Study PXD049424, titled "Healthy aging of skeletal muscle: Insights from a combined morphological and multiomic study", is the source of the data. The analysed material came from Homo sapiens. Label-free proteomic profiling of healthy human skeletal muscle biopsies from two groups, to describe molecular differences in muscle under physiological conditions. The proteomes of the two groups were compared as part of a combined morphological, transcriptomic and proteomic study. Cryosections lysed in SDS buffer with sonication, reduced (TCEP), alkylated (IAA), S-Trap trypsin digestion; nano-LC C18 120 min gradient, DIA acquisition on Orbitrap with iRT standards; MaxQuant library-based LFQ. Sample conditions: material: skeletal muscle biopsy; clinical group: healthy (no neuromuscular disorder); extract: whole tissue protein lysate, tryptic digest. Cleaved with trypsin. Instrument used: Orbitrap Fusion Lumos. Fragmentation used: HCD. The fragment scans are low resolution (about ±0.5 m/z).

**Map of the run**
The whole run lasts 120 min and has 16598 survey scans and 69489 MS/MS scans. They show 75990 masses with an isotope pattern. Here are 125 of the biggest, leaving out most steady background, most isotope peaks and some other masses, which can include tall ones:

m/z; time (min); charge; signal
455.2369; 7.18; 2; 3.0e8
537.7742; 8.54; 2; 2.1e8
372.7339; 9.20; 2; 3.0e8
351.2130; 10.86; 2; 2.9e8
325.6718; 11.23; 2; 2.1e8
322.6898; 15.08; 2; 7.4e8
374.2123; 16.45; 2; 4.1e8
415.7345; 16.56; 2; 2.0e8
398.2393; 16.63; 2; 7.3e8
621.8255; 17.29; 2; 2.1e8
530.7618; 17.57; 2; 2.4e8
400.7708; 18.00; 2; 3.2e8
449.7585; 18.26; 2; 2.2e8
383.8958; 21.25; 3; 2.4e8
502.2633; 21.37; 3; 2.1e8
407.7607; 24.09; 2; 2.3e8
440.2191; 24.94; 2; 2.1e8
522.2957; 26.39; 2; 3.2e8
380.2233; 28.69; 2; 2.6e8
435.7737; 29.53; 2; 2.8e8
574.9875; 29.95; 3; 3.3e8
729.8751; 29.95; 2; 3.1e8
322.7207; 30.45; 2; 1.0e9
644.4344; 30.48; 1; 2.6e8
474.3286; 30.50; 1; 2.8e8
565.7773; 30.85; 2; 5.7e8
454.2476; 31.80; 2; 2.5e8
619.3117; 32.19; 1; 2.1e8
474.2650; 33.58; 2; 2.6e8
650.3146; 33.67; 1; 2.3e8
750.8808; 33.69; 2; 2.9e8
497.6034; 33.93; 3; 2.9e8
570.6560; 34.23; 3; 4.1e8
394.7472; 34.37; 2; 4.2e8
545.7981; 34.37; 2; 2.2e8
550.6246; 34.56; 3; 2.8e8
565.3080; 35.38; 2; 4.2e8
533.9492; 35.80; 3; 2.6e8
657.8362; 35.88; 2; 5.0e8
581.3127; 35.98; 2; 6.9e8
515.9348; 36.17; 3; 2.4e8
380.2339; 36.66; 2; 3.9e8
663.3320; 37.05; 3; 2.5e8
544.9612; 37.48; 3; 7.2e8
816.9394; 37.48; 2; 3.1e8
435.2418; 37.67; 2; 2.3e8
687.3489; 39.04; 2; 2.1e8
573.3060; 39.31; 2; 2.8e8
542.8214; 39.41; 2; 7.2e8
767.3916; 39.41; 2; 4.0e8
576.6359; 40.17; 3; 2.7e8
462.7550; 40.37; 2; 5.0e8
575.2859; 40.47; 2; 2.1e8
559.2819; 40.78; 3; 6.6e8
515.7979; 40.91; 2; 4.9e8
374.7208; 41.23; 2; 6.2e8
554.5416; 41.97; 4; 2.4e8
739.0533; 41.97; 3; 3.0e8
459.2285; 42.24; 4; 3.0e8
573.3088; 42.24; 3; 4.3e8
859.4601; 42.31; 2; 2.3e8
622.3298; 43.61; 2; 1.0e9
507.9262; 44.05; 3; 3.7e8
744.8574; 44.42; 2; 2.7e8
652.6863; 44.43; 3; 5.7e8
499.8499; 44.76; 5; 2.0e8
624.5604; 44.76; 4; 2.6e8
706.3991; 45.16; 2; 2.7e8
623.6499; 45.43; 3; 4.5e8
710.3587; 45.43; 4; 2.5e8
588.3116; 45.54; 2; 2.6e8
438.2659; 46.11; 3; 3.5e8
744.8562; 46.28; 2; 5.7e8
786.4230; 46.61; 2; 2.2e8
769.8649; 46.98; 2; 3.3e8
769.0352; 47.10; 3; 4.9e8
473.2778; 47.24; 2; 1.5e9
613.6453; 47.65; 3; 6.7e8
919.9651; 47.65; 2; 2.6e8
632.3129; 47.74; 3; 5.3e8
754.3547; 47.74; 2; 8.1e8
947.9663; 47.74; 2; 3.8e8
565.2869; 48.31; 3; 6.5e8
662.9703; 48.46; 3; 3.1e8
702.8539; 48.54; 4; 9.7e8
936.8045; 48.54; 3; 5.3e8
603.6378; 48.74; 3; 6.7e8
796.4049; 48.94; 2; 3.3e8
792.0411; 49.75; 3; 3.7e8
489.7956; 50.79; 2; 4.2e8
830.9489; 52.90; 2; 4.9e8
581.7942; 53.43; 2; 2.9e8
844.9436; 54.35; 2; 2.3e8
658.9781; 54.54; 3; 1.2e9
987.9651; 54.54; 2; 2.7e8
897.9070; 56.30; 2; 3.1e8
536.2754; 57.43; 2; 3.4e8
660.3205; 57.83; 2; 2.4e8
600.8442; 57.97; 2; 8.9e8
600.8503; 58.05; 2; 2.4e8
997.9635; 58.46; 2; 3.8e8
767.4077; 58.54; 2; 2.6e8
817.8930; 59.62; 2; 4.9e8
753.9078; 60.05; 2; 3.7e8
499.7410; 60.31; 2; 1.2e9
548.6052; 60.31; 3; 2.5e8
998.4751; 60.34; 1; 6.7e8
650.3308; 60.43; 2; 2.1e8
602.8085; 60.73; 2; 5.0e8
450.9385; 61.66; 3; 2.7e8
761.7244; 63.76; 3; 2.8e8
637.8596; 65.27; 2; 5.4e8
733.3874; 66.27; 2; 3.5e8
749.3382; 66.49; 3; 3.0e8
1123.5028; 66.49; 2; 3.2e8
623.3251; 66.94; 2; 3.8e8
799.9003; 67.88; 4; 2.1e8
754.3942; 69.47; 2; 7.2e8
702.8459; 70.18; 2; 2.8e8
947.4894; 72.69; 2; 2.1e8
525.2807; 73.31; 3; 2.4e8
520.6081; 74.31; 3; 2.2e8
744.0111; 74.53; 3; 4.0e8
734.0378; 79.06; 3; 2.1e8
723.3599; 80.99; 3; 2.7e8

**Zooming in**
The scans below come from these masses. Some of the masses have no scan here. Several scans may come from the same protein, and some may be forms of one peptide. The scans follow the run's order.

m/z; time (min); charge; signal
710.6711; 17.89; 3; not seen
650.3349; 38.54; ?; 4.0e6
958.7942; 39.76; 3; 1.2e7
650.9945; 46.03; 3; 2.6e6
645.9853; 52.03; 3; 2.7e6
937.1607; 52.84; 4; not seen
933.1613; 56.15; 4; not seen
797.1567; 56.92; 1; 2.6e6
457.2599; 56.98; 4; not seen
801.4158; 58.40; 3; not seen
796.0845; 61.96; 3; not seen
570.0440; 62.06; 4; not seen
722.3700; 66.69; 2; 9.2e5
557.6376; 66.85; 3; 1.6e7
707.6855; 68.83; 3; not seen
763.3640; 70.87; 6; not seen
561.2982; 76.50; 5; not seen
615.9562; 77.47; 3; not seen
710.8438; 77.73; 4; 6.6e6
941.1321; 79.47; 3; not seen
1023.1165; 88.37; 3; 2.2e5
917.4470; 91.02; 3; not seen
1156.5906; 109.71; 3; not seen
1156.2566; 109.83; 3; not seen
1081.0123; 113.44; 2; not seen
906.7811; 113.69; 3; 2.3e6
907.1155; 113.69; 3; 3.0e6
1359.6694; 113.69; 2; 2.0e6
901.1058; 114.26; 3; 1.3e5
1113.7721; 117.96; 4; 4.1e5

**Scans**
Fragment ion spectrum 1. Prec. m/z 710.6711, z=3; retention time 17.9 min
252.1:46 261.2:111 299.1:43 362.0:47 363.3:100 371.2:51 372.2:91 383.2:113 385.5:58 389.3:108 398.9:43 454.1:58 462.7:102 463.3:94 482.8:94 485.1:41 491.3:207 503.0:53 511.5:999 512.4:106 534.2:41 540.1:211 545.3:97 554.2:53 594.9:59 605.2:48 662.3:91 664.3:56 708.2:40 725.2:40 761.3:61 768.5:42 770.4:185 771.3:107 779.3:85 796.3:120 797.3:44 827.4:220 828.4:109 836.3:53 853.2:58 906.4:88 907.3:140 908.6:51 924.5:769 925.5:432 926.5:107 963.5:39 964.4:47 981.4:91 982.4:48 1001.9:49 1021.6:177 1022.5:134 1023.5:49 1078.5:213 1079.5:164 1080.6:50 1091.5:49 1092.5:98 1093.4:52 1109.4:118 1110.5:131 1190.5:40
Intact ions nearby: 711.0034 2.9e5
Best candidate: GAP(ox)GPDGNNGAQGPPGPQGVQGGK
ID confidence: tentative, 50%
Protein: Collagen alpha-2(I) chain (COL1A2, P08123), if the peptide is right
What each peak is:
  261.2 y3
  299.1 b4
  371.2 y4-18
  372.2 y4-17
  389.3 y4
  462.7 b11^2 or y10^2
  511.5 y11^2
  540.1 y12^2
  545.3 y6
  664.3 b8-18
  770.4 y8
  771.3 y8+i
  779.3 b9-17
  796.3 b9
  797.3 b9+i
  827.4 y9
  828.4 y9+i
  836.3 b10-17
  853.2 b10
  906.4 b11-18 or y10-18
  924.5 y10
  925.5 y10+i
  1021.6 y11
  1022.5 y11+i
  1078.5 y12
  1079.5 y12+i
  1091.5 b13-18
  1092.5 b13-17
  1093.4 b13-17+i
  1109.4 b13

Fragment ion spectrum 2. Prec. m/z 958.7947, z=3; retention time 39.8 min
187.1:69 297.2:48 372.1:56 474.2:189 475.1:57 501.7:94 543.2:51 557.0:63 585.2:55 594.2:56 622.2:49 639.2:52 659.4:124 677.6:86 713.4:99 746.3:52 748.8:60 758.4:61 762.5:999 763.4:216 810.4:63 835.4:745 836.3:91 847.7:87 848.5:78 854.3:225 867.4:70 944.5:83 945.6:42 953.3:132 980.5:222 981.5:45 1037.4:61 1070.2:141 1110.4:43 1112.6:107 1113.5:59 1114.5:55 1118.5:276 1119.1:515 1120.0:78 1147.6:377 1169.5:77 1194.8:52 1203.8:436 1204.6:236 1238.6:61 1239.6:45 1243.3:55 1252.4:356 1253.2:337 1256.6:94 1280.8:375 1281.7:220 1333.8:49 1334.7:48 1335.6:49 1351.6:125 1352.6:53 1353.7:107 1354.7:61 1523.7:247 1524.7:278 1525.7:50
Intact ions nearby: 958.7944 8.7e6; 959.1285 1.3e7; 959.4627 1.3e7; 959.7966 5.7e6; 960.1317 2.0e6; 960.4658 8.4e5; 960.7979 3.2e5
Best candidate: GEQGPP(ox)GPP(ox)GFQGLP(ox)GPSGPAGEVGKP(ox)GER
ID confidence: leaning, 70%
Protein: Collagen alpha-2(I) chain (COL1A2, P08123), if the peptide is right
What each peak is:
  187.1 b2
  372.1 b4
  474.2 y4
  475.1 y4+i
  557.0 y11^2
  622.2 b7-17
  639.2 b7
  659.4 y6
  677.6 y14^2
  758.4 y7
  762.5 y16^2
  835.4 y26^3
  847.7 y18^2
  854.3 y27^3
  944.5 y9
  945.6 y9+i
  1070.2 y22^2
  1112.6 y11
  1113.5 y11+i
  1118.5 y23^2
  1147.6 y24^2
  1169.5 y12
  1203.8 y25^2
  1243.3 y26-18^2
  1252.4 y26^2
  1256.6 y13
  1280.8 y27^2
  1351.6 b14
  1352.6 b14+i
  1353.7 y14
  1354.7 y14+i
  1523.7 y16
  1524.7 y16+i

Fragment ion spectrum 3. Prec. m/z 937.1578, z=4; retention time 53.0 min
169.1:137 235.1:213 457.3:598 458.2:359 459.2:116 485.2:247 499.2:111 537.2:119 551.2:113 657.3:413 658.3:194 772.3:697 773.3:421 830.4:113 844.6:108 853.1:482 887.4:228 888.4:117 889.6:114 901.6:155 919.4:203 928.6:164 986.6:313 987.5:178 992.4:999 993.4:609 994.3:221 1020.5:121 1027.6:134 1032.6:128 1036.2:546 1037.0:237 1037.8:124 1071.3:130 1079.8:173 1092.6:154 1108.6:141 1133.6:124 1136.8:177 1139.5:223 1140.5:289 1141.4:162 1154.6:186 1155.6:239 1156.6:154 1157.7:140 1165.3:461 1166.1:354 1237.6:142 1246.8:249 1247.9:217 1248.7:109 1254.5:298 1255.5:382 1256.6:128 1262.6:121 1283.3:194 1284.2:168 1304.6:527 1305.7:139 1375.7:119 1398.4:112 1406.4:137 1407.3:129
Best candidate: GPQGHQGPAGP(ox)PGPP(ox)GP(ox)P(ox)GPP(ox)GVSGGGYDFGYDGDFYR
ID confidence: doubtful, 20%
Could also be: GPQGHQGPAGPP(ox)GP(ox)P(ox)GP(ox)PGPP(ox)GVSGGGYDFGYDGDFYR, doubtful, 15%; GPQGHQGPAGP(ox)PGP(ox)P(ox)GPP(ox)GPP(ox)GVSGGGYDFGYDGDFYR, doubtful, 15%; GPQGHQGPAGPPGP(ox)P(ox)GP(ox)P(ox)GPP(ox)GVSGGGYDFGYDGDFYR, doubtful, 5%
Positional isomers that this scan does not fully resolve.
Protein: Collagen alpha-2(I) chain (COL1A2, P08123), if the peptide is right
What each peak is for the first candidate:
  485.2 y3
  657.3 y5
  658.3 y5+i
  772.3 y6
  773.3 y6+i
  830.4 b9
  853.1 b19^2
  887.4 b10
  888.4 b10+i
  901.6 b20^2
  986.6 b22^2
  992.4 y8
  993.4 y8+i
  1036.2 b23^2
  1079.8 b24^2
  1136.8 b26^2
  1139.5 y9
  1154.6 b13 or y22-17^2
  1165.3 b27^2
  1237.6 b28-18^2
  1246.8 b28^2
  1254.5 y10
  1304.6 b29^2
  1406.4 b31^2

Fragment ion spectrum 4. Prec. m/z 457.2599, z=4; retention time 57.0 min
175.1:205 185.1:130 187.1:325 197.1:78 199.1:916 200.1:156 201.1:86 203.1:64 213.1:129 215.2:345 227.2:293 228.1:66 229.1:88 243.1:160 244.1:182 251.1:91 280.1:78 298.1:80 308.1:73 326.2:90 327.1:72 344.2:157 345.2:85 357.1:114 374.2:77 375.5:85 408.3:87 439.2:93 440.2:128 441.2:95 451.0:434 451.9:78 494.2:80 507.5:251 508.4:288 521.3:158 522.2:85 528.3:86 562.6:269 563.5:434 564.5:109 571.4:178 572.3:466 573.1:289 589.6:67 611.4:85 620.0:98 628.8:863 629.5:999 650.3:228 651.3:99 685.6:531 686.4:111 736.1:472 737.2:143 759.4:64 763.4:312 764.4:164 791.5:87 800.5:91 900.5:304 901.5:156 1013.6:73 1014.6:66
Best candidate: LLETIDQLHLEFAKR
ID confidence: confident, 99%
Protein: Alpha-actinin-2 (ACTN2, P35609)
What each peak is:
  175.1 y1
  199.1 a2
  227.2 b2
  374.2 y3
  439.2 b4-18
  451.0 y7^2
  507.5 y8^2
  521.3 y4
  571.4 y9^2
  620.0 y10-18^2
  628.8 y10^2
  650.3 y5
  651.3 y5+i
  685.6 y11^2
  736.1 y12^2
  763.4 y6
  764.4 y6+i
  791.5 y13-18^2
  800.5 y13^2
  900.5 y7
  901.5 y7+i
  1013.6 y8

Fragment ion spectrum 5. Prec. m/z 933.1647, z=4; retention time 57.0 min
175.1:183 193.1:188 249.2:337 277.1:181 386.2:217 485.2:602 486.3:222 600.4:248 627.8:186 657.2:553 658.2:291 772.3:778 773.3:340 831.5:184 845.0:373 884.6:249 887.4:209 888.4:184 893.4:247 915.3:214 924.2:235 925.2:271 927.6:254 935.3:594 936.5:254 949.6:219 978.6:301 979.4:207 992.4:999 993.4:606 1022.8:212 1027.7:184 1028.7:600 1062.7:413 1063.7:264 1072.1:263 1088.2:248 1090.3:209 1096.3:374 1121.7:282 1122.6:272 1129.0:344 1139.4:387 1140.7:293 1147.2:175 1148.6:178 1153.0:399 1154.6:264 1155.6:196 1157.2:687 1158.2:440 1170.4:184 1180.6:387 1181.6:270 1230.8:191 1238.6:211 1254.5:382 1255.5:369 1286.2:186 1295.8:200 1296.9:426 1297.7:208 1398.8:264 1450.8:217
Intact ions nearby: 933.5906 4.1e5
Best candidate: GPQGHQGPAGPP(ox)GPP(ox)GPP(ox)GPP(ox)GVSGGGYDFGYDGDFYR
ID confidence: tentative, 55%
Protein: Collagen alpha-2(I) chain (COL1A2, P08123), if the peptide is right
What each peak is:
  175.1 y1
  485.2 y3
  486.3 y3+i
  600.4 y4
  627.8 y10^2
  657.2 y5
  658.2 y5+i
  772.3 y6
  773.3 y6+i
  845.0 b19^2
  884.6 b20-18^2
  887.4 b10
  893.4 b20^2
  935.3 y7
  936.5 y7+i
  978.6 b22^2
  992.4 y8
  993.4 y8+i
  1129.0 b26^2
  1139.4 y9
  1154.6 b13
  1155.6 b13+i
  1157.2 b27^2
  1238.6 b28^2
  1254.5 y10
  1255.5 y10+i
  1450.8 y29^2

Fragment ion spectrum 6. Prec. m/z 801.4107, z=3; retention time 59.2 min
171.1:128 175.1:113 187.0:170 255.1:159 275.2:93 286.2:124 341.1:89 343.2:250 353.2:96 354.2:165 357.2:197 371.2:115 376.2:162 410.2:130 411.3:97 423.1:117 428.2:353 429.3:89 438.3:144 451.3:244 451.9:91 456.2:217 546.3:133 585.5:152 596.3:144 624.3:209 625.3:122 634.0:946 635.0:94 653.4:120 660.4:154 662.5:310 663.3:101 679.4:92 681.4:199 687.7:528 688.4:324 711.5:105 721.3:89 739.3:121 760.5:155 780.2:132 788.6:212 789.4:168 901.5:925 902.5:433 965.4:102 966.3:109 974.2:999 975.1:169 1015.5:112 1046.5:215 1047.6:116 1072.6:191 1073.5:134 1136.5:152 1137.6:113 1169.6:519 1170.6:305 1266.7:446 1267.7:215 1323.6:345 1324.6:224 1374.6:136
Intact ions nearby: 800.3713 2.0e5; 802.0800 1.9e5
Best candidate: GEVGLP(ox)GLSGPVGPPGNP(ox)GANGLTGAK
ID confidence: leaning, 70%
Protein: Collagen alpha-2(I) chain (COL1A2, P08123), if the peptide is right
What each peak is:
  187.0 b2
  275.2 y3
  286.2 b3
  343.2 b4
  376.2 y4
  428.2 a5
  451.3 y10^2
  456.2 b5
  546.3 y6
  585.5 y13^2
  634.0 y14^2
  653.4 y15-18^2
  660.4 y7
  662.5 y15^2
  739.3 b8
  760.5 y17^2
  901.5 y10
  902.5 y10+i
  974.2 y22^2
  1015.5 y11
  1072.6 y12
  1073.5 y12+i
  1136.5 b13
  1137.6 b13+i
  1169.6 y13
  1170.6 y13+i
  1266.7 y14
  1267.7 y14+i
  1323.6 y15
  1324.6 y15+i

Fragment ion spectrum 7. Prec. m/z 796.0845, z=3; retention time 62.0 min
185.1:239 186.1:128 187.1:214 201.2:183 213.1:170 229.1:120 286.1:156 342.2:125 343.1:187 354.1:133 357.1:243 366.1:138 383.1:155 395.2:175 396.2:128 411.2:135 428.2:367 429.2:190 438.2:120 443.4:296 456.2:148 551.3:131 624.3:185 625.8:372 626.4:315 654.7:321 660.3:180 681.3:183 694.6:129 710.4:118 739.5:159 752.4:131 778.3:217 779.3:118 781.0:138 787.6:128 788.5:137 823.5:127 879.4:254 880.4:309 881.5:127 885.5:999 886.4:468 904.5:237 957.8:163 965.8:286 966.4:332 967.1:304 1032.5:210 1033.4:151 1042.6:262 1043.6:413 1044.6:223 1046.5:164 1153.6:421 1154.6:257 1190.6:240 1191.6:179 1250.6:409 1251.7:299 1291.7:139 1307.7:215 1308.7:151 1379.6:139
Best candidate: GEVGLP(ox)GLSGPVGPPGNPGANGLTGAK
ID confidence: leaning, 75%
Protein: Collagen alpha-2(I) chain (COL1A2, P08123), if the peptide is right
What each peak is:
  187.1 b2
  286.1 b3
  343.1 b4
  428.2 a5
  438.2 b5-18
  443.4 y10^2
  456.2 b5
  551.3 b6-18
  625.8 y14^2
  654.7 y15^2
  660.3 y7
  694.6 b16^2
  739.5 b8
  752.4 y17^2
  781.0 y18^2
  788.5 y9
  885.5 y10
  886.4 y10+i
  966.4 y22^2
  1153.6 y13
  1154.6 y13+i
  1250.6 y14
  1251.7 y14+i
  1307.7 y15
  1308.7 y15+i

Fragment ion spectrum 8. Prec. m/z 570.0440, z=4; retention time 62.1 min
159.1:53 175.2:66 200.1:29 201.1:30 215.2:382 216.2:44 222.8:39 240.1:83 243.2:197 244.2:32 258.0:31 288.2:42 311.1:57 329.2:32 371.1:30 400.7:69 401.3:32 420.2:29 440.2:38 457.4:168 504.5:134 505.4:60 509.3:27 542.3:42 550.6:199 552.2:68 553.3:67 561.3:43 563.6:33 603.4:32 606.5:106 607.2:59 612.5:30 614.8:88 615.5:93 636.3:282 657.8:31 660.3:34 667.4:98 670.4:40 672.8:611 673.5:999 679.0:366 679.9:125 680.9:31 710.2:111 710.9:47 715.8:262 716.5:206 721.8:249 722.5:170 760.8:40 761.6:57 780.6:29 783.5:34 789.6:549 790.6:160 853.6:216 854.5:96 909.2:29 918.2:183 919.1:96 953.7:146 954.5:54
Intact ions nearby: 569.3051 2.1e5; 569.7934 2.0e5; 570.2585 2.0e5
Best candidate: LEQAEKGYEEWLLNEIRR with an M+1 precursor
ID confidence: leaning, 65%
Could also be: LEQAEKGYEEWLLN(deam)EIRR, doubtful, 5%; LEQ(deam)AEKGYEEWLLNEIRR, doubtful, 5%
Protein: Alpha-actinin-2 (ACTN2, P35609) (or a close relative), if the peptide is right
What each peak is for the first candidate:
  159.1 Imm-W
  175.2 y1
  215.2 a2
  243.2 b2
  371.1 b3
  457.4 y7^2
  550.6 y8^2
  614.8 y9^2
  636.3 y15^3
  673.5 b11-18^2
  679.0 y16^3 or y10^2
  721.8 y17^3
  789.6 y12^2
  853.6 y13^2
  918.2 y14^2
  953.7 y15^2

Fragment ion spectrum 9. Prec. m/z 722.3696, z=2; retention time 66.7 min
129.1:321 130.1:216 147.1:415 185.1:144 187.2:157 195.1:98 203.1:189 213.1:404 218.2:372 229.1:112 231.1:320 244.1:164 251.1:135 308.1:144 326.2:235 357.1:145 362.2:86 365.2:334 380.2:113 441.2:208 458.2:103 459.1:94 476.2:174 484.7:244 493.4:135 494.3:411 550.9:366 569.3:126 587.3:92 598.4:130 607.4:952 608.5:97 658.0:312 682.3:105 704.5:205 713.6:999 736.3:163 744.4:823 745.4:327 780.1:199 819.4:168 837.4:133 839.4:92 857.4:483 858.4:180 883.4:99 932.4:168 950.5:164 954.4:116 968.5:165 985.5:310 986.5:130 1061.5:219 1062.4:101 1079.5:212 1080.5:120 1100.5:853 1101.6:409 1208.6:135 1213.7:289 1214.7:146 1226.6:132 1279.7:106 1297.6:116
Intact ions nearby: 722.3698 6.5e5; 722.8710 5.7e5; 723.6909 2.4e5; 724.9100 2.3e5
Best candidate: ETIDQLHLEFAK
ID confidence: fairly confident, 90%
Protein: Alpha-actinin-2 (ACTN2, P35609)
What each peak is:
  129.1 y1-18
  147.1 y1
  203.1 a2
  213.1 b2-18
  218.2 y2
  231.1 b2
  326.2 b3-18
  365.2 y3
  441.2 b4-18
  476.2 y4-18
  493.4 y8^2
  494.3 y4
  550.9 y9^2
  569.3 b5-18
  587.3 b5
  607.4 y5
  608.5 y5+i
  658.0 y11^2
  682.3 b6-18
  713.6 precursor-18^2
  744.4 y6
  745.4 y6+i
  819.4 b7-18
  837.4 b7
  857.4 y7
  858.4 y7+i
  950.5 b8
  968.5 y8-17
  985.5 y8
  986.5 y8+i
  1061.5 b9-18
  1062.4 b9-18+i
  1079.5 b9
  1080.5 b9+i
  1100.5 y9
  1101.6 y9+i
  1208.6 b10-18
  1213.7 y10
  1214.7 y10+i
  1226.6 b10
  1279.7 b11-18
  1297.6 b11

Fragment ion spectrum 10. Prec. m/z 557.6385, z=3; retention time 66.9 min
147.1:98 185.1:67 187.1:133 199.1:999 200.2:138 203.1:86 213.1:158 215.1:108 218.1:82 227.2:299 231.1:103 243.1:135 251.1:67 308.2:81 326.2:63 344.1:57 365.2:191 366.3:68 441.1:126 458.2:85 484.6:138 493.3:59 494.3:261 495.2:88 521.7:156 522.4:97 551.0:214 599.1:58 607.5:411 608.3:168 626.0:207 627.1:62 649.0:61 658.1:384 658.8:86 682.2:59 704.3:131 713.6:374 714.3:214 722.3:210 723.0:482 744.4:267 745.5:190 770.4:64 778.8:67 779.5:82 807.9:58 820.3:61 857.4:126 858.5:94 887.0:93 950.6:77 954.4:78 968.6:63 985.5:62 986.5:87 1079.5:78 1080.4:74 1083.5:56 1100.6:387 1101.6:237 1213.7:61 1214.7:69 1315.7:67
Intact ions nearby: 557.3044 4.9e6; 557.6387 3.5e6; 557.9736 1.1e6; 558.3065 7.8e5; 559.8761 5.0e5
Best candidate: LLETIDQ(deam)LHLEFAK
ID confidence: doubtful, 35%
Could also be: LLETIDQLHLEFAK with an M+1 precursor, doubtful, 5%
The 1 Da shift has two readings: isotope or deamidation.
Protein: Alpha-actinin-2 (ACTN2, P35609), if the peptide is right
What each peak is for the first candidate:
  147.1 y1
  199.1 a2
  218.1 y2
  227.2 b2
  365.2 y3
  366.3 y3+i
  494.3 y4
  495.2 y4+i
  607.5 y5
  608.3 y5+i
  658.1 y11^2
  714.3 y12-17^2 or y12-18^2
  723.0 y12^2
  744.4 y6
  770.4 y13-18^2
  779.5 y13^2
  857.4 y7
  968.6 y8-18
  986.5 y8
  1083.5 y9-18
  1214.7 y10
  1315.7 y11

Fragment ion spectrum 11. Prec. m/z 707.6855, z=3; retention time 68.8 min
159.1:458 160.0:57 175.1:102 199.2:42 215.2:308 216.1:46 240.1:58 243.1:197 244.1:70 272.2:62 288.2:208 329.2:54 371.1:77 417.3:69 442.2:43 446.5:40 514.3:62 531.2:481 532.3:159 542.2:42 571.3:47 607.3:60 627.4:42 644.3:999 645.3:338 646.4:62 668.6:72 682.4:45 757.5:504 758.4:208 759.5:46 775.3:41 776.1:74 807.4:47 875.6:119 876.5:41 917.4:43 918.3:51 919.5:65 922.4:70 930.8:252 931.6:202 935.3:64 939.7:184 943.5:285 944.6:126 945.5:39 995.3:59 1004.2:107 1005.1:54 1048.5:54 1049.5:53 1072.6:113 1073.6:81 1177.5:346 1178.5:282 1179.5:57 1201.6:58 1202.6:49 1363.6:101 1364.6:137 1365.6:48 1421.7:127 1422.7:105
Best candidate: LEQAEKGYEEWLLNEIR with an M+1 precursor
ID confidence: tentative, 55%
Could also be: LEQAEKGYEEWLLN(deam)EIR, doubtful, 15%
Protein: Alpha-actinin-2 (ACTN2, P35609) (or a close relative), if the peptide is right
What each peak is for the first candidate:
  159.1 Imm-W
  175.1 y1
  215.2 a2
  243.1 b2
  288.2 y2
  371.1 b3
  417.3 y3
  442.2 b4
  514.3 y4-17
  531.2 y4
  532.3 y4+i
  571.3 b5
  627.4 y5-17
  644.3 y5
  645.3 y5+i
  757.5 y6
  758.4 y6+i
  775.3 y12^2
  875.6 y14^2
  917.4 b15^2
  919.5 b8
  939.7 y15^2
  943.5 y7
  944.6 y7+i
  1004.2 y16^2
  1048.5 b9
  1072.6 y8
  1073.6 y8+i
  1177.5 b10
  1178.5 b10+i
  1201.6 y9
  1202.6 y9+i
  1363.6 b11
  1364.6 y10
  1365.6 y10+i
  1421.7 y11
  1422.7 y11+i

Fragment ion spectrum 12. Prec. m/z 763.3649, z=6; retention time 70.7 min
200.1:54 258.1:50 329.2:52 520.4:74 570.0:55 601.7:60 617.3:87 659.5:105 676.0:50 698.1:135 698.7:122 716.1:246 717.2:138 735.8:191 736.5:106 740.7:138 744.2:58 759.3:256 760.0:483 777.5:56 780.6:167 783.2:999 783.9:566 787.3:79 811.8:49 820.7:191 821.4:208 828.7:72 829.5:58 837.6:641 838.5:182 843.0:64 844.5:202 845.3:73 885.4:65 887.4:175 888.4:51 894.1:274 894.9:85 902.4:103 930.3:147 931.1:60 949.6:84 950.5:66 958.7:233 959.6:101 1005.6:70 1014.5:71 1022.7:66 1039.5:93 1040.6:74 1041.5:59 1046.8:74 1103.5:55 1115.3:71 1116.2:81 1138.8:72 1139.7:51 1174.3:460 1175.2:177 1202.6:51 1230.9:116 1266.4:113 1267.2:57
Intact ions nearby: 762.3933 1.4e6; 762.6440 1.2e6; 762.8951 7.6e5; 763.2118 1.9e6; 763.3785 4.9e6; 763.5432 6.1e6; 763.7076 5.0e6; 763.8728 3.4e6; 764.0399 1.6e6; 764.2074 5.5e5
Best candidate: KHEAFESDLAAHQDRVEQ(deam)IAAIAQELNELDYHDAVNVNDR
ID confidence: doubtful, 25%
Could also be: KHEAFESDLAAHQ(deam)DRVEQIAAIAQELNELDYHDAVNVNDR, doubtful, 20%; KHEAFESDLAAHQDRVEQIAAIAQELNELDYHDAVNVNDR with an M+1 precursor, doubtful, 10%; KHEAFESDLAAHQDRVEQIAAIAQ(deam)ELNELDYHDAVNVNDR, doubtful, 10%
Protein: Alpha-actinin-2 (ACTN2, P35609), if the peptide is right
What each peak is for the first candidate:
  617.3 y5
  659.5 y11^2
  716.1 y12^2 or y6
  760.0 b20^3
  780.6 y13^2
  787.3 y7
  821.4 b22^3
  837.6 y14^2
  885.4 y8-17
  894.1 y15^2
  902.4 y8
  958.7 y16^2
  1039.5 y9
  1040.6 y9+i
  1103.5 b19^2
  1202.6 y10

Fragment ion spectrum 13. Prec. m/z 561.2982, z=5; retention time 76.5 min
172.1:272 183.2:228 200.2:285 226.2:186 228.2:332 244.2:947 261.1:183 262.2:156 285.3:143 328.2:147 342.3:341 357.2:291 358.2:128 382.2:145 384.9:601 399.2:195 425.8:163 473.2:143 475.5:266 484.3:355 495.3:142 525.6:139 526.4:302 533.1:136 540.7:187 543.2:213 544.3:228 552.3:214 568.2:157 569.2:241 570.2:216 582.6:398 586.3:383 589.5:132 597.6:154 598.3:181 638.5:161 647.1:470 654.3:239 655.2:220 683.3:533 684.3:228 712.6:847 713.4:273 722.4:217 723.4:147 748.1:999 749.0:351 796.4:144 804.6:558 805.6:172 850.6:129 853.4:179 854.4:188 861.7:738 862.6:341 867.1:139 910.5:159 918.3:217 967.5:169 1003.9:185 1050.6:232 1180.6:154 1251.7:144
Best candidate: LNKDDPIGNIN(deam)LAMEIAEKHLDIPK
ID confidence: leaning, 80%
Could also be: LNKDDPIGNINLAMEIAEKHLDIPK with an M+1 precursor, doubtful, 10%
The 1 Da shift has two readings: isotope or deamidation.
Protein: Alpha-actinin-2 (ACTN2, P35609)
What each peak is for the first candidate:
  200.2 a2
  226.2 y2-18
  228.2 b2
  244.2 y2
  328.2 a3
  342.3 b6^2
  357.2 y3
  425.8 y7^2
  484.3 b9^2
  540.7 b10^2
  568.2 b5-18 or y5-17
  569.2 b5-17
  586.3 b5
  598.3 b11^2
  647.1 y11^2
  683.3 b6
  684.3 b6+i
  712.6 y12^2
  722.4 y6
  748.1 y13^2
  796.4 b7
  804.6 y14^2
  850.6 y7
  853.4 b8
  861.7 y15^2
  967.5 b9
  1003.9 y18^2
  1050.6 y9

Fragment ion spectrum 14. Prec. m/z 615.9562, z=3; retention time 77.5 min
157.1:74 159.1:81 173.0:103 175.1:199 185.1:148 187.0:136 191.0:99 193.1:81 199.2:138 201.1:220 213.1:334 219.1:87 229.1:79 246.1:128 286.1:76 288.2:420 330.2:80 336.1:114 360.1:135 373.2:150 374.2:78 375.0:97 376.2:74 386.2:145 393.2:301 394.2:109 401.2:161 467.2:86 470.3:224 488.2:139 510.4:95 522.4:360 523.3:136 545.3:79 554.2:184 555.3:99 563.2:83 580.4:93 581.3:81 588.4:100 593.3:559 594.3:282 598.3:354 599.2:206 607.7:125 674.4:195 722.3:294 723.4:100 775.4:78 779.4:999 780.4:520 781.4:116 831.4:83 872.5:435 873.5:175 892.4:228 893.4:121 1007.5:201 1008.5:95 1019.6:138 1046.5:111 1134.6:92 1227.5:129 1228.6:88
Best candidate: ACLISMGYDLGEAEFAR
ID confidence: confident, 99%
Protein: Alpha-actinin-2 (ACTN2, P35609)
What each peak is:
  175.1 y1 or b2
  229.1 y2-17
  246.1 y2
  288.2 b3
  373.2 a4
  393.2 y3
  394.2 y3+i
  401.2 b4
  470.3 b5-18
  488.2 b5
  522.4 y4
  523.3 y4+i
  593.3 y5
  594.3 y5+i
  722.3 y6
  779.4 y7
  780.4 y7+i
  892.4 y8
  893.4 y8+i
  1007.5 y9
  1008.5 y9+i
  1227.5 y11
  1228.6 y11+i

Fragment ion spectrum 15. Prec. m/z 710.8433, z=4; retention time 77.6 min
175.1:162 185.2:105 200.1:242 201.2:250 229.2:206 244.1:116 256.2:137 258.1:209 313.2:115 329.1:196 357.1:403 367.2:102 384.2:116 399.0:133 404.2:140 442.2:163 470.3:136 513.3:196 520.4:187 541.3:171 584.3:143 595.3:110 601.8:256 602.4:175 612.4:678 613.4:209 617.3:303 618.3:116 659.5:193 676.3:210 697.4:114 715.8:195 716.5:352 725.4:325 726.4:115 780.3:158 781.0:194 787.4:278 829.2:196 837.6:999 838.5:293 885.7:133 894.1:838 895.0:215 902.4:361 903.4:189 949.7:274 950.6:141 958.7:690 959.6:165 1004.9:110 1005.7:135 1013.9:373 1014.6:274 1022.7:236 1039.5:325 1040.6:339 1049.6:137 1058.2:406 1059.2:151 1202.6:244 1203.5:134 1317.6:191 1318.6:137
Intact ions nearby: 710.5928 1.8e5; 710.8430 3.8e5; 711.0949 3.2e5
Best candidate: VEQIAAIAQELNELDYHDAVNVNDR with an M+1 precursor
ID confidence: doubtful, 30%
Could also be: VEQIAAIAQ(deam)ELNELDYHDAVNVNDR, doubtful, 25%; VEQIAAIAQELN(deam)ELDYHDAVNVNDR, doubtful, 25%
Protein: Alpha-actinin-2 (ACTN2, P35609)
What each peak is for the first candidate:
  175.1 y1
  201.2 a2
  229.2 b2
  329.1 a3
  357.1 b3
  404.2 y3
  442.2 a4
  470.3 b4
  513.3 a5
  520.4 y9^2
  541.3 b5
  595.3 b6-17
  601.8 y10^2
  612.4 b6
  613.4 b6+i
  617.3 y5
  618.3 y5+i
  659.5 y11^2
  697.4 a7
  715.8 y12^2
  716.5 y6
  725.4 b7
  726.4 b7+i
  780.3 y13^2
  787.4 y7
  837.6 y14^2
  894.1 y15^2
  902.4 y8
  903.4 y8+i
  958.7 y16^2
  1022.7 y17^2
  1039.5 y9
  1058.2 y18^2
  1202.6 y10
  1203.5 y10+i
  1317.6 y11
  1318.6 y11+i

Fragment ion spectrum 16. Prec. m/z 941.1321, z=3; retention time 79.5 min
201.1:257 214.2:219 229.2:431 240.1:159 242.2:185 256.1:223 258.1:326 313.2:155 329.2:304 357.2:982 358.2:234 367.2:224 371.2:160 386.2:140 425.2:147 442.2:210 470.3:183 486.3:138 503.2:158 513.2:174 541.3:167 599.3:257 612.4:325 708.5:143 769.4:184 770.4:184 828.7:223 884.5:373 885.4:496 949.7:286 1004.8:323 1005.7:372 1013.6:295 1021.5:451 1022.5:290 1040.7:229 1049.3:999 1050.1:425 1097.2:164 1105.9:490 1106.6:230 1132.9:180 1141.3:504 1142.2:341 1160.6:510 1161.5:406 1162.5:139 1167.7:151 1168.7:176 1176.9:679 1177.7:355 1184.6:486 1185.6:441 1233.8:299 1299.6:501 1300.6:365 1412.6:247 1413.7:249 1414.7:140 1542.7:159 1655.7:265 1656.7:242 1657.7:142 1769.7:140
Best candidate: VEQIAAIAQELNELDYHDAVNVND(-h2o)R
ID confidence: leaning, 80%
Protein: Alpha-actinin-2 (ACTN2, P35609), if the peptide is right
What each peak is:
  201.1 a2
  229.2 b2
  329.2 a3
  357.2 b3
  358.2 b3+i
  386.2 y3
  470.3 b4
  541.3 b5
  599.3 y5
  612.4 b6
  769.4 y7
  828.7 y14^2
  884.5 y8
  885.4 y15^2
  949.7 y16^2
  1013.6 y17^2
  1021.5 y9
  1022.5 y9+i
  1049.3 y18^2
  1105.9 y19^2
  1141.3 y20^2
  1167.7 y21-18^2
  1176.9 y21^2
  1184.6 y10
  1185.6 y10+i
  1299.6 y11
  1300.6 y11+i
  1412.6 y12
  1413.7 y12+i
  1655.7 y14
  1656.7 y14+i

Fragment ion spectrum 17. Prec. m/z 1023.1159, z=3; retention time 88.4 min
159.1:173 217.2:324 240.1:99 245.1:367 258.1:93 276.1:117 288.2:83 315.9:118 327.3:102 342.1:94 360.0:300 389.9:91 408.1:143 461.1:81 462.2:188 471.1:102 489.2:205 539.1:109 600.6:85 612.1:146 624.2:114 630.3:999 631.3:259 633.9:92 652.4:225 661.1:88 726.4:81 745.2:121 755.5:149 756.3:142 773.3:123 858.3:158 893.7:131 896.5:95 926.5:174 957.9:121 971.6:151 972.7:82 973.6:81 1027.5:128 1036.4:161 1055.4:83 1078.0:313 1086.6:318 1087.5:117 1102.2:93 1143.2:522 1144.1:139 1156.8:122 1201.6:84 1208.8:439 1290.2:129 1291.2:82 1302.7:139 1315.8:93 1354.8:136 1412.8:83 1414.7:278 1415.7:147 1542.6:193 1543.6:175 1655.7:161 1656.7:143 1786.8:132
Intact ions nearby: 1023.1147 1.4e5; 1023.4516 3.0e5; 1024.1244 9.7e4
Best candidate: DEDEYMIQEEEWDRDLLLDPAWEK
ID confidence: confident, 99%
Protein: Alpha-actinin-2 (ACTN2, P35609)
What each peak is:
  159.1 Imm-W
  217.2 a2
  245.1 b2
  258.1 y2-18
  276.1 y2
  315.9 y5^2
  342.1 b3-18
  360.0 b3
  461.1 a4
  462.2 y3
  471.1 b4-18
  489.2 b4
  600.6 y10^2
  624.2 a5
  630.3 y5
  631.3 y5+i
  745.2 y6
  858.3 y7
  893.7 y14^2
  957.9 y15^2
  971.6 y8
  972.7 y8+i
  1086.6 y17^2
  1143.2 y18^2
  1208.8 y19^2
  1290.2 y20^2
  1354.8 y21^2

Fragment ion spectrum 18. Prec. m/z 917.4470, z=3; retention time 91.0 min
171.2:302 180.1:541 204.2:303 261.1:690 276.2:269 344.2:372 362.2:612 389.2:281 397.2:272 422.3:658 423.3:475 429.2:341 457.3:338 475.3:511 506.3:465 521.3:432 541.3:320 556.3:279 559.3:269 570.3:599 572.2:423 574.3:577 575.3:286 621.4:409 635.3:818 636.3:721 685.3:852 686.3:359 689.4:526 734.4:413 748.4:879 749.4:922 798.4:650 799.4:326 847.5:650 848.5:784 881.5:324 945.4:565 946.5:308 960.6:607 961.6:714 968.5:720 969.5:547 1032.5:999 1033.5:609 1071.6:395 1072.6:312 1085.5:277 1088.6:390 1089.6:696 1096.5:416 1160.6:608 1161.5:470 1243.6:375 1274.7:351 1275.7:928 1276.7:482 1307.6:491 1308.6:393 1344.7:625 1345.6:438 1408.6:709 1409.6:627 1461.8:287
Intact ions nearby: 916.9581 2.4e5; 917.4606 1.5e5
Best candidate: IM(ox)TLVDPNGQGTVTFQSFIDFM(ox)TR
ID confidence: confident, 99%
Protein: Alpha-actinin-2 (ACTN2, P35609)
What each peak is:
  261.1 b2
  276.2 y2
  344.2 b3-18
  362.2 b3
  423.3 y3
  457.3 b4-18
  475.3 b4
  556.3 b5-18
  570.3 y4
  574.3 b5
  575.3 b5+i
  685.3 y5
  686.3 y5+i
  689.4 b6
  798.4 y6
  799.4 y6+i
  945.4 y7
  946.5 y7+i
  1032.5 y8
  1085.5 b10
  1160.6 y9
  1161.5 y9+i
  1243.6 b12
  1307.6 y10
  1308.6 y10+i
  1408.6 y11
  1409.6 y11+i

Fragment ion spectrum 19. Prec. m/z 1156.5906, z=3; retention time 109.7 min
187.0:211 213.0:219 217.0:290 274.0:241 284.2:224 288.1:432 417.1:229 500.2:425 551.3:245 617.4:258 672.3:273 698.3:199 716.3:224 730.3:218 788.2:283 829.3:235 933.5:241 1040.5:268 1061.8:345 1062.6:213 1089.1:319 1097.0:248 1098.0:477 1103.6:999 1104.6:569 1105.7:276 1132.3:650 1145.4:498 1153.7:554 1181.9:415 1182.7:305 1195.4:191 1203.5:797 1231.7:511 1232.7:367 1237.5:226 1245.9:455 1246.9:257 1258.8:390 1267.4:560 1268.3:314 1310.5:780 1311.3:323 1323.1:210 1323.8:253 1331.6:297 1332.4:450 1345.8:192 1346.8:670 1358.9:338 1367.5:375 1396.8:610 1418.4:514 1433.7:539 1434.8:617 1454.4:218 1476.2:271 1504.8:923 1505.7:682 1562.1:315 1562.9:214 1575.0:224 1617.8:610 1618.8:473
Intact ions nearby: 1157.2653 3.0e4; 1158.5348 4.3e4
Best candidate: ETADTDTAEQ(deam)VIASFRILASDKPYILAEELR with an M+1 precursor
ID confidence: fairly confident, 90%
Protein: Alpha-actinin-2 (ACTN2, P35609)
What each peak is:
  213.0 b2-18
  274.0 a3 or y4^2
  284.2 b3-18
  288.1 y2
  417.1 b4
  500.2 b5-18
  617.4 y5
  716.3 b7-18
  730.3 y6
  1097.0 y19^2
  1103.6 y9
  1104.6 y9+i
  1231.7 y10
  1232.7 y10+i
  1267.4 y22^2
  1331.6 y23^2
  1346.8 y11
  1367.5 y24^2
  1433.7 y12
  1504.8 y13
  1505.7 y13+i
  1617.8 y14
  1618.8 y14+i

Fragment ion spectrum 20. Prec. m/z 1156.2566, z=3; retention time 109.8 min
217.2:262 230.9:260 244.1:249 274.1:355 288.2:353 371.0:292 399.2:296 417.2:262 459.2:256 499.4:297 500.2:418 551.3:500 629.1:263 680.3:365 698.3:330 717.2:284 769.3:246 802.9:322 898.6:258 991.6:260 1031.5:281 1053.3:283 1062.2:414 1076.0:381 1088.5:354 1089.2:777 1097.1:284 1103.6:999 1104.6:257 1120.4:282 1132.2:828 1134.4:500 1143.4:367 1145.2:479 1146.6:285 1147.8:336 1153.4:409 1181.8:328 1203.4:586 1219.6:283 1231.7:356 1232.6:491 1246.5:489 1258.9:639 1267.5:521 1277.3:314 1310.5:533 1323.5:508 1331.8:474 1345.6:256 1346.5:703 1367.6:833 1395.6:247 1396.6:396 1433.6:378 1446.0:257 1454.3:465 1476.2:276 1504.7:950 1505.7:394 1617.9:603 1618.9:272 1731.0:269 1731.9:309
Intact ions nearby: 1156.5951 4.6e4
Best candidate: ETADTDTAEQVIASFR(cit)ILASDKPYILAEELR
ID confidence: fairly confident, 90%
Protein: Alpha-actinin-2 (ACTN2, P35609)
What each peak is:
  230.9 b2
  274.1 a3
  288.2 y2
  399.2 y3-18 or b4-18
  417.2 y3
  500.2 b5-18
  769.3 y20^3
  1097.1 y19^2
  1103.6 y9
  1104.6 y9+i
  1143.4 b11-18
  1153.4 y20^2
  1203.4 y21^2
  1231.7 y10
  1267.5 y22^2
  1331.8 y23^2
  1345.6 b13
  1346.5 y11
  1367.6 y24^2
  1433.6 y12
  1504.7 y13
  1505.7 y13+i
  1617.9 y14
  1731.0 y15
  1731.9 y15+i

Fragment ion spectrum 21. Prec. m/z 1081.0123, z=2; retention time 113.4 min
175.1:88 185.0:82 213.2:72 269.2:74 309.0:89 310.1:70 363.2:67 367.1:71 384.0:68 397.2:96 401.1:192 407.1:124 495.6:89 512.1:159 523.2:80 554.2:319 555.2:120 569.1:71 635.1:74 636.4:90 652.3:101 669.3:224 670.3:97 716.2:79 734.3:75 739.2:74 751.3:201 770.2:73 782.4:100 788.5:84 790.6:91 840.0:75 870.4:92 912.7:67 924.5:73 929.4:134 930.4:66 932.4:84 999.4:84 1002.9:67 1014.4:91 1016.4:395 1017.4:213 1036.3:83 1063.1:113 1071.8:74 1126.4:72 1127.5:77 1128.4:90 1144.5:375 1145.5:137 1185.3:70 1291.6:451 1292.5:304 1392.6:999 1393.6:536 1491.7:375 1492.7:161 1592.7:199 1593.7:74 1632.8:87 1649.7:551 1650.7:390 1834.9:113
Best candidate: DPNGQGTVTFQSFIDFMTR
ID confidence: fairly confident, 90%
Protein: Alpha-actinin-2 (ACTN2, P35609)
What each peak is:
  175.1 y1
  185.0 a2
  213.2 b2
  309.0 b3-18
  367.1 b4-17
  384.0 b4
  407.1 y3
  512.1 b5
  554.2 y4
  555.2 y4+i
  569.1 b6
  652.3 b7-18 or y5-17
  669.3 y5
  751.3 b8-18
  782.4 y6
  870.4 b9
  929.4 y7
  930.4 y7+i
  999.4 b10-18 or y8-17
  1016.4 y8
  1071.8 precursor-18^2
  1126.4 y9-18
  1128.4 b11-17
  1144.5 y9
  1291.6 y10
  1292.5 y10+i
  1392.6 y11
  1393.6 y11+i
  1491.7 y12
  1492.7 b14
  1592.7 y13
  1593.7 y13+i
  1632.8 y14-17
  1649.7 y14
  1650.7 y14+i
  1834.9 y16

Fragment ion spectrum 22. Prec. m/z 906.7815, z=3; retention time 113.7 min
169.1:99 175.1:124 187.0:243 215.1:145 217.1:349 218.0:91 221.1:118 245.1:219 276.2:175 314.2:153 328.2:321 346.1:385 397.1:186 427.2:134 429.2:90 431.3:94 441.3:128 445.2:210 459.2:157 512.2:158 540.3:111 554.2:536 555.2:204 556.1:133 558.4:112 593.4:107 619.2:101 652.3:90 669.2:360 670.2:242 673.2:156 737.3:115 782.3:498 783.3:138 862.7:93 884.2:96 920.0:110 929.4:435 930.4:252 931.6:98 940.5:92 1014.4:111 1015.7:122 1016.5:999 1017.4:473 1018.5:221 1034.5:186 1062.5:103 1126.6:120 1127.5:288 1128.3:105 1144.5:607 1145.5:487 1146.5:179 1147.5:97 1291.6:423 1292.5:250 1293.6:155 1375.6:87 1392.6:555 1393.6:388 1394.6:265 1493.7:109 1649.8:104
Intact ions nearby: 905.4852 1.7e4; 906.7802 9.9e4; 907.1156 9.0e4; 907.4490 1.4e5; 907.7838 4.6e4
Against scan 21, the neutral mass is about 557.31 Da heavier. Shared peaks include scan 21's y5, y6, y7, y8, y9, y10, y11 and y14. Moved by the same mass: scan 21's b6 to 1126.6 (b11 here).
Best candidate: IMTLVDPNGQGTVTFQSFIDFMTR
ID confidence: confident, 99%
Protein: Alpha-actinin-2 (ACTN2, P35609)
What each peak is:
  175.1 y1
  217.1 a2
  245.1 b2
  276.2 y2
  346.1 b3
  441.3 b4-18
  459.2 b4
  540.3 b5-18
  554.2 y4
  555.2 y4+i
  558.4 b5
  652.3 y5-17
  669.2 y5
  673.2 b6
  737.3 y12-18^2
  782.3 y6
  783.3 y6+i
  929.4 y7
  930.4 y7+i
  1014.4 y18-18^2
  1016.5 y8
  1017.4 y8+i
  1126.6 b11
  1127.5 y9-17
  1128.3 y9-17+i
  1144.5 y9
  1145.5 y9+i
  1291.6 y10
  1292.5 y10+i
  1375.6 y11-17
  1392.6 y11
  1393.6 y11+i
  1649.8 y14

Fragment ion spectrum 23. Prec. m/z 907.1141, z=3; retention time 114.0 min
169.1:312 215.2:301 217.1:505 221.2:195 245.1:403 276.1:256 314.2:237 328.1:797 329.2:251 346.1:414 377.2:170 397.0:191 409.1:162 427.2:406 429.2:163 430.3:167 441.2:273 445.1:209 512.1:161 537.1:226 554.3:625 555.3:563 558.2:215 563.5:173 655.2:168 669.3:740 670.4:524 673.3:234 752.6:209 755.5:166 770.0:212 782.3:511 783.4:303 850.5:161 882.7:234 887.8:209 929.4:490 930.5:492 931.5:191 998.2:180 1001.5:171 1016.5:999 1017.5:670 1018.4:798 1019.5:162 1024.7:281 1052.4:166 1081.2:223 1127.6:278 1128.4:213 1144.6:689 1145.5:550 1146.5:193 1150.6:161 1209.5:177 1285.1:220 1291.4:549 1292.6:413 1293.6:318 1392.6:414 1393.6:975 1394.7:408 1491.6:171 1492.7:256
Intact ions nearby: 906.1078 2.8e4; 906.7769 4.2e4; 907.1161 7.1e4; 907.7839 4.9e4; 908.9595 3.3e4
Best candidate: IMTLVDPNGQGTVTFQSFIDFMTR with an M+1 precursor
ID confidence: fairly confident, 85%
Protein: Alpha-actinin-2 (ACTN2, P35609)
What each peak is:
  217.1 a2
  245.1 b2
  276.1 y2
  328.1 b3-18
  346.1 b3
  441.2 b4-18
  537.1 y4-17
  554.3 y4
  558.2 b5
  669.3 y5
  673.3 b6
  782.3 y6
  783.4 y6+i
  929.4 y7
  1016.5 y8
  1017.5 y8+i
  1081.2 y19^2
  1127.6 y9-17
  1128.4 y9-17+i
  1144.6 y9
  1145.5 y9+i
  1291.4 y10
  1292.6 y10+i
  1392.6 y11
  1491.6 y12

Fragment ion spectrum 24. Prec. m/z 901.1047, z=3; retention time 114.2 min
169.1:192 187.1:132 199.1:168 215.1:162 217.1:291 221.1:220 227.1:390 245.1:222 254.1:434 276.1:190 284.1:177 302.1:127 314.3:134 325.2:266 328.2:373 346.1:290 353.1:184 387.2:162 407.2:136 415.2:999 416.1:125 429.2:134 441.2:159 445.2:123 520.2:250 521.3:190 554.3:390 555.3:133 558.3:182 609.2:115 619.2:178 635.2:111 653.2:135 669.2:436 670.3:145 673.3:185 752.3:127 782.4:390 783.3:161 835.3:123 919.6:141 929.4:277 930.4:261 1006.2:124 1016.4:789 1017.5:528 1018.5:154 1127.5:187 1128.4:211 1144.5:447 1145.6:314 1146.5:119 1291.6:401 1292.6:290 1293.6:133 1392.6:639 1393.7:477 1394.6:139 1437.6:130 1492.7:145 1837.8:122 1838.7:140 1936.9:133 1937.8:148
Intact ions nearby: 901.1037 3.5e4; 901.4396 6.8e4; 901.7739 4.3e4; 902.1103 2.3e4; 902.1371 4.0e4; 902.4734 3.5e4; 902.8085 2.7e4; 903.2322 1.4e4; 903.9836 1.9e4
Best candidate: IMTLVDPN(-nh3)GQGTVTFQSFIDFMTR
ID confidence: tentative, 45%
Could also be: IMTLVDPNGQ(-nh3)GTVTFQSFIDFMTR, doubtful, 25%
Positional isomers that this scan does not fully resolve.
Protein: Alpha-actinin-2 (ACTN2, P35609), if the peptide is right
What each peak is for the first candidate:
  217.1 a2
  227.1 b2-18
  245.1 b2
  276.1 y2
  328.2 b3-18
  346.1 b3
  407.2 y3
  441.2 b4-18
  554.3 y4
  555.3 y4+i
  558.3 b5
  669.2 y5
  670.3 y5+i
  673.3 b6
  782.4 y6
  783.3 y6+i
  929.4 y7
  1016.4 y8
  1017.5 y8+i
  1127.5 y9-17
  1144.5 y9
  1145.6 y9+i
  1291.6 y10
  1292.6 y10+i
  1392.6 y11
  1393.7 y11+i

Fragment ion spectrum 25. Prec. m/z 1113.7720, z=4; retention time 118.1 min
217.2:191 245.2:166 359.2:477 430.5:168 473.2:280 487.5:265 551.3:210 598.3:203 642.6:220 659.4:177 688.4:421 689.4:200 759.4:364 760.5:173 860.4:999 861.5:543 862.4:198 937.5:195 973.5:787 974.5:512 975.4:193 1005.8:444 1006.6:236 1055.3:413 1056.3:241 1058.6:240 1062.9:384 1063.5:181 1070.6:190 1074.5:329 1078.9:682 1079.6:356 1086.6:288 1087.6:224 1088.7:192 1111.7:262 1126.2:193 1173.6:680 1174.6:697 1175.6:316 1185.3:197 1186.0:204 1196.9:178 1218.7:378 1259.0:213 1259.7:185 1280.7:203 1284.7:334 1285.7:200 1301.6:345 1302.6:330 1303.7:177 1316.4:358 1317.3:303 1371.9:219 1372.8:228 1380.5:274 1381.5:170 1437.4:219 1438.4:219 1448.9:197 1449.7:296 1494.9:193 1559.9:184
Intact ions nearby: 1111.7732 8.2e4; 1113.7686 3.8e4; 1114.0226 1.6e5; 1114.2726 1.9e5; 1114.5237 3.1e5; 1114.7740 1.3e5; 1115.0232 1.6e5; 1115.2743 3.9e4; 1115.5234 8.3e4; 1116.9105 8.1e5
Best candidate: AAPFNNWM(ox)EGAMEDLQDM(ox)FIVHSIEEIQSLITAHEQFK
ID confidence: tentative, 45%
Could also be: AAPFNNWMEGAM(ox)EDLQDM(ox)FIVHSIEEIQSLITAHEQFK, doubtful, 30%; AAPFNNWM(ox)EGAM(ox)EDLQDMFIVHSIEEIQSLITAHEQFK, doubtful, 10%
Positional isomers that this scan does not fully resolve.
Protein: Alpha-actinin-2 (ACTN2, P35609)
What each peak is for the first candidate:
  359.2 a4
  473.2 a5
  487.5 y8^2
  551.3 y4
  598.3 b6-17
  688.4 y5
  689.4 y5+i
  759.4 y6
  760.5 y6+i
  860.4 y7
  861.5 y7+i
  973.5 y8
  974.5 y8+i
  1005.8 y17^2
  1055.3 y18^2
  1086.6 y9
  1087.6 y9+i
  1111.7 y19^2
  1126.2 y29^3
  1173.6 y10
  1185.3 y20^2
  1259.0 y21^2
  1284.7 y11-17
  1285.7 y11-17+i
  1301.6 y11
  1302.6 y11+i
  1316.4 y22^2
  1380.5 y23^2

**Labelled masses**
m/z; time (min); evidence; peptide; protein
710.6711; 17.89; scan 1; GAP(ox)GPDGNNGAQGPPGPQGVQGGK (uncertain); COL1A2, if the peptide is right
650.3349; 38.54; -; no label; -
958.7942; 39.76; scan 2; GEQGPP(ox)GPP(ox)GFQGLP(ox)GPSGPAGEVGKP(ox)GER (uncertain); COL1A2, if the peptide is right
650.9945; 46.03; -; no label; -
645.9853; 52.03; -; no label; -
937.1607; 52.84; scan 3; GPQGHQGPAGP(ox)PGPP(ox)GP(ox)P(ox)GPP(ox)GVSGGGYDFGYDGDFYR (only a guess); COL1A2, if the peptide is right
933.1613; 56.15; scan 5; GPQGHQGPAGPP(ox)GPP(ox)GPP(ox)GPP(ox)GVSGGGYDFGYDGDFYR (uncertain); COL1A2, if the peptide is right
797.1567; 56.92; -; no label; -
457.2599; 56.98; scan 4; LLETIDQLHLEFAKR; ACTN2
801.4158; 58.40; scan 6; GEVGLP(ox)GLSGPVGPPGNP(ox)GANGLTGAK (uncertain); COL1A2, if the peptide is right
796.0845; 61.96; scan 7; GEVGLP(ox)GLSGPVGPPGNPGANGLTGAK (uncertain); COL1A2, if the peptide is right
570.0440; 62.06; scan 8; LEQAEKGYEEWLLNEIRR with an M+1 precursor (uncertain); ACTN2 (or a close relative), if the peptide is right
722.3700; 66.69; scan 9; ETIDQLHLEFAK; ACTN2
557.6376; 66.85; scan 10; LLETIDQ(deam)LHLEFAK (only a guess); ACTN2, if the peptide is right
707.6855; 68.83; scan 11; LEQAEKGYEEWLLNEIR with an M+1 precursor (uncertain); ACTN2 (or a close relative), if the peptide is right
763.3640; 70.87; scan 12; KHEAFESDLAAHQDRVEQ(deam)IAAIAQELNELDYHDAVNVNDR (only a guess); ACTN2, if the peptide is right
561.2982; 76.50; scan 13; LNKDDPIGNIN(deam)LAMEIAEKHLDIPK (uncertain); ACTN2
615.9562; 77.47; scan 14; ACLISMGYDLGEAEFAR; ACTN2
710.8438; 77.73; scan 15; VEQIAAIAQELNELDYHDAVNVNDR with an M+1 precursor (modification uncertain); ACTN2
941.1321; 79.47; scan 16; VEQIAAIAQELNELDYHDAVNVND(-h2o)R (uncertain); ACTN2, if the peptide is right
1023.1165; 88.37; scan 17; DEDEYMIQEEEWDRDLLLDPAWEK; ACTN2
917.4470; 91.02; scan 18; IM(ox)TLVDPNGQGTVTFQSFIDFM(ox)TR; ACTN2
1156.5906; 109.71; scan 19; ETADTDTAEQ(deam)VIASFRILASDKPYILAEELR with an M+1 precursor; ACTN2
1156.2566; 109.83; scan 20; ETADTDTAEQVIASFR(cit)ILASDKPYILAEELR; ACTN2
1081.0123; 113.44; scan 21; DPNGQGTVTFQSFIDFMTR; ACTN2
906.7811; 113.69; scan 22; IMTLVDPNGQGTVTFQSFIDFMTR; ACTN2
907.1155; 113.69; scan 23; IMTLVDPNGQGTVTFQSFIDFMTR with an M+1 precursor; ACTN2
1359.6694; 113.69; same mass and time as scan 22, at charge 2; IMTLVDPNGQGTVTFQSFIDFMTR; ACTN2
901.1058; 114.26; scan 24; IMTLVDPN(-nh3)GQGTVTFQSFIDFMTR (only a guess); ACTN2, if the peptide is right
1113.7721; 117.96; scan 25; AAPFNNWM(ox)EGAMEDLQDM(ox)FIVHSIEEIQSLITAHEQFK (site uncertain); ACTN2

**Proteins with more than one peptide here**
- Scans 4, 9, 13, 14, 15, 17, 18, 19, 20, 21, 22, 23 and 25: 10 peptides of Alpha-actinin-2 (ACTN2, P35609). These scans cover residues 15-38, 203-227, 458-482, 510-562 and 780-851 of its 894 residues. Scans 8, 10, 11, 12, 16 and 24 may belong here too.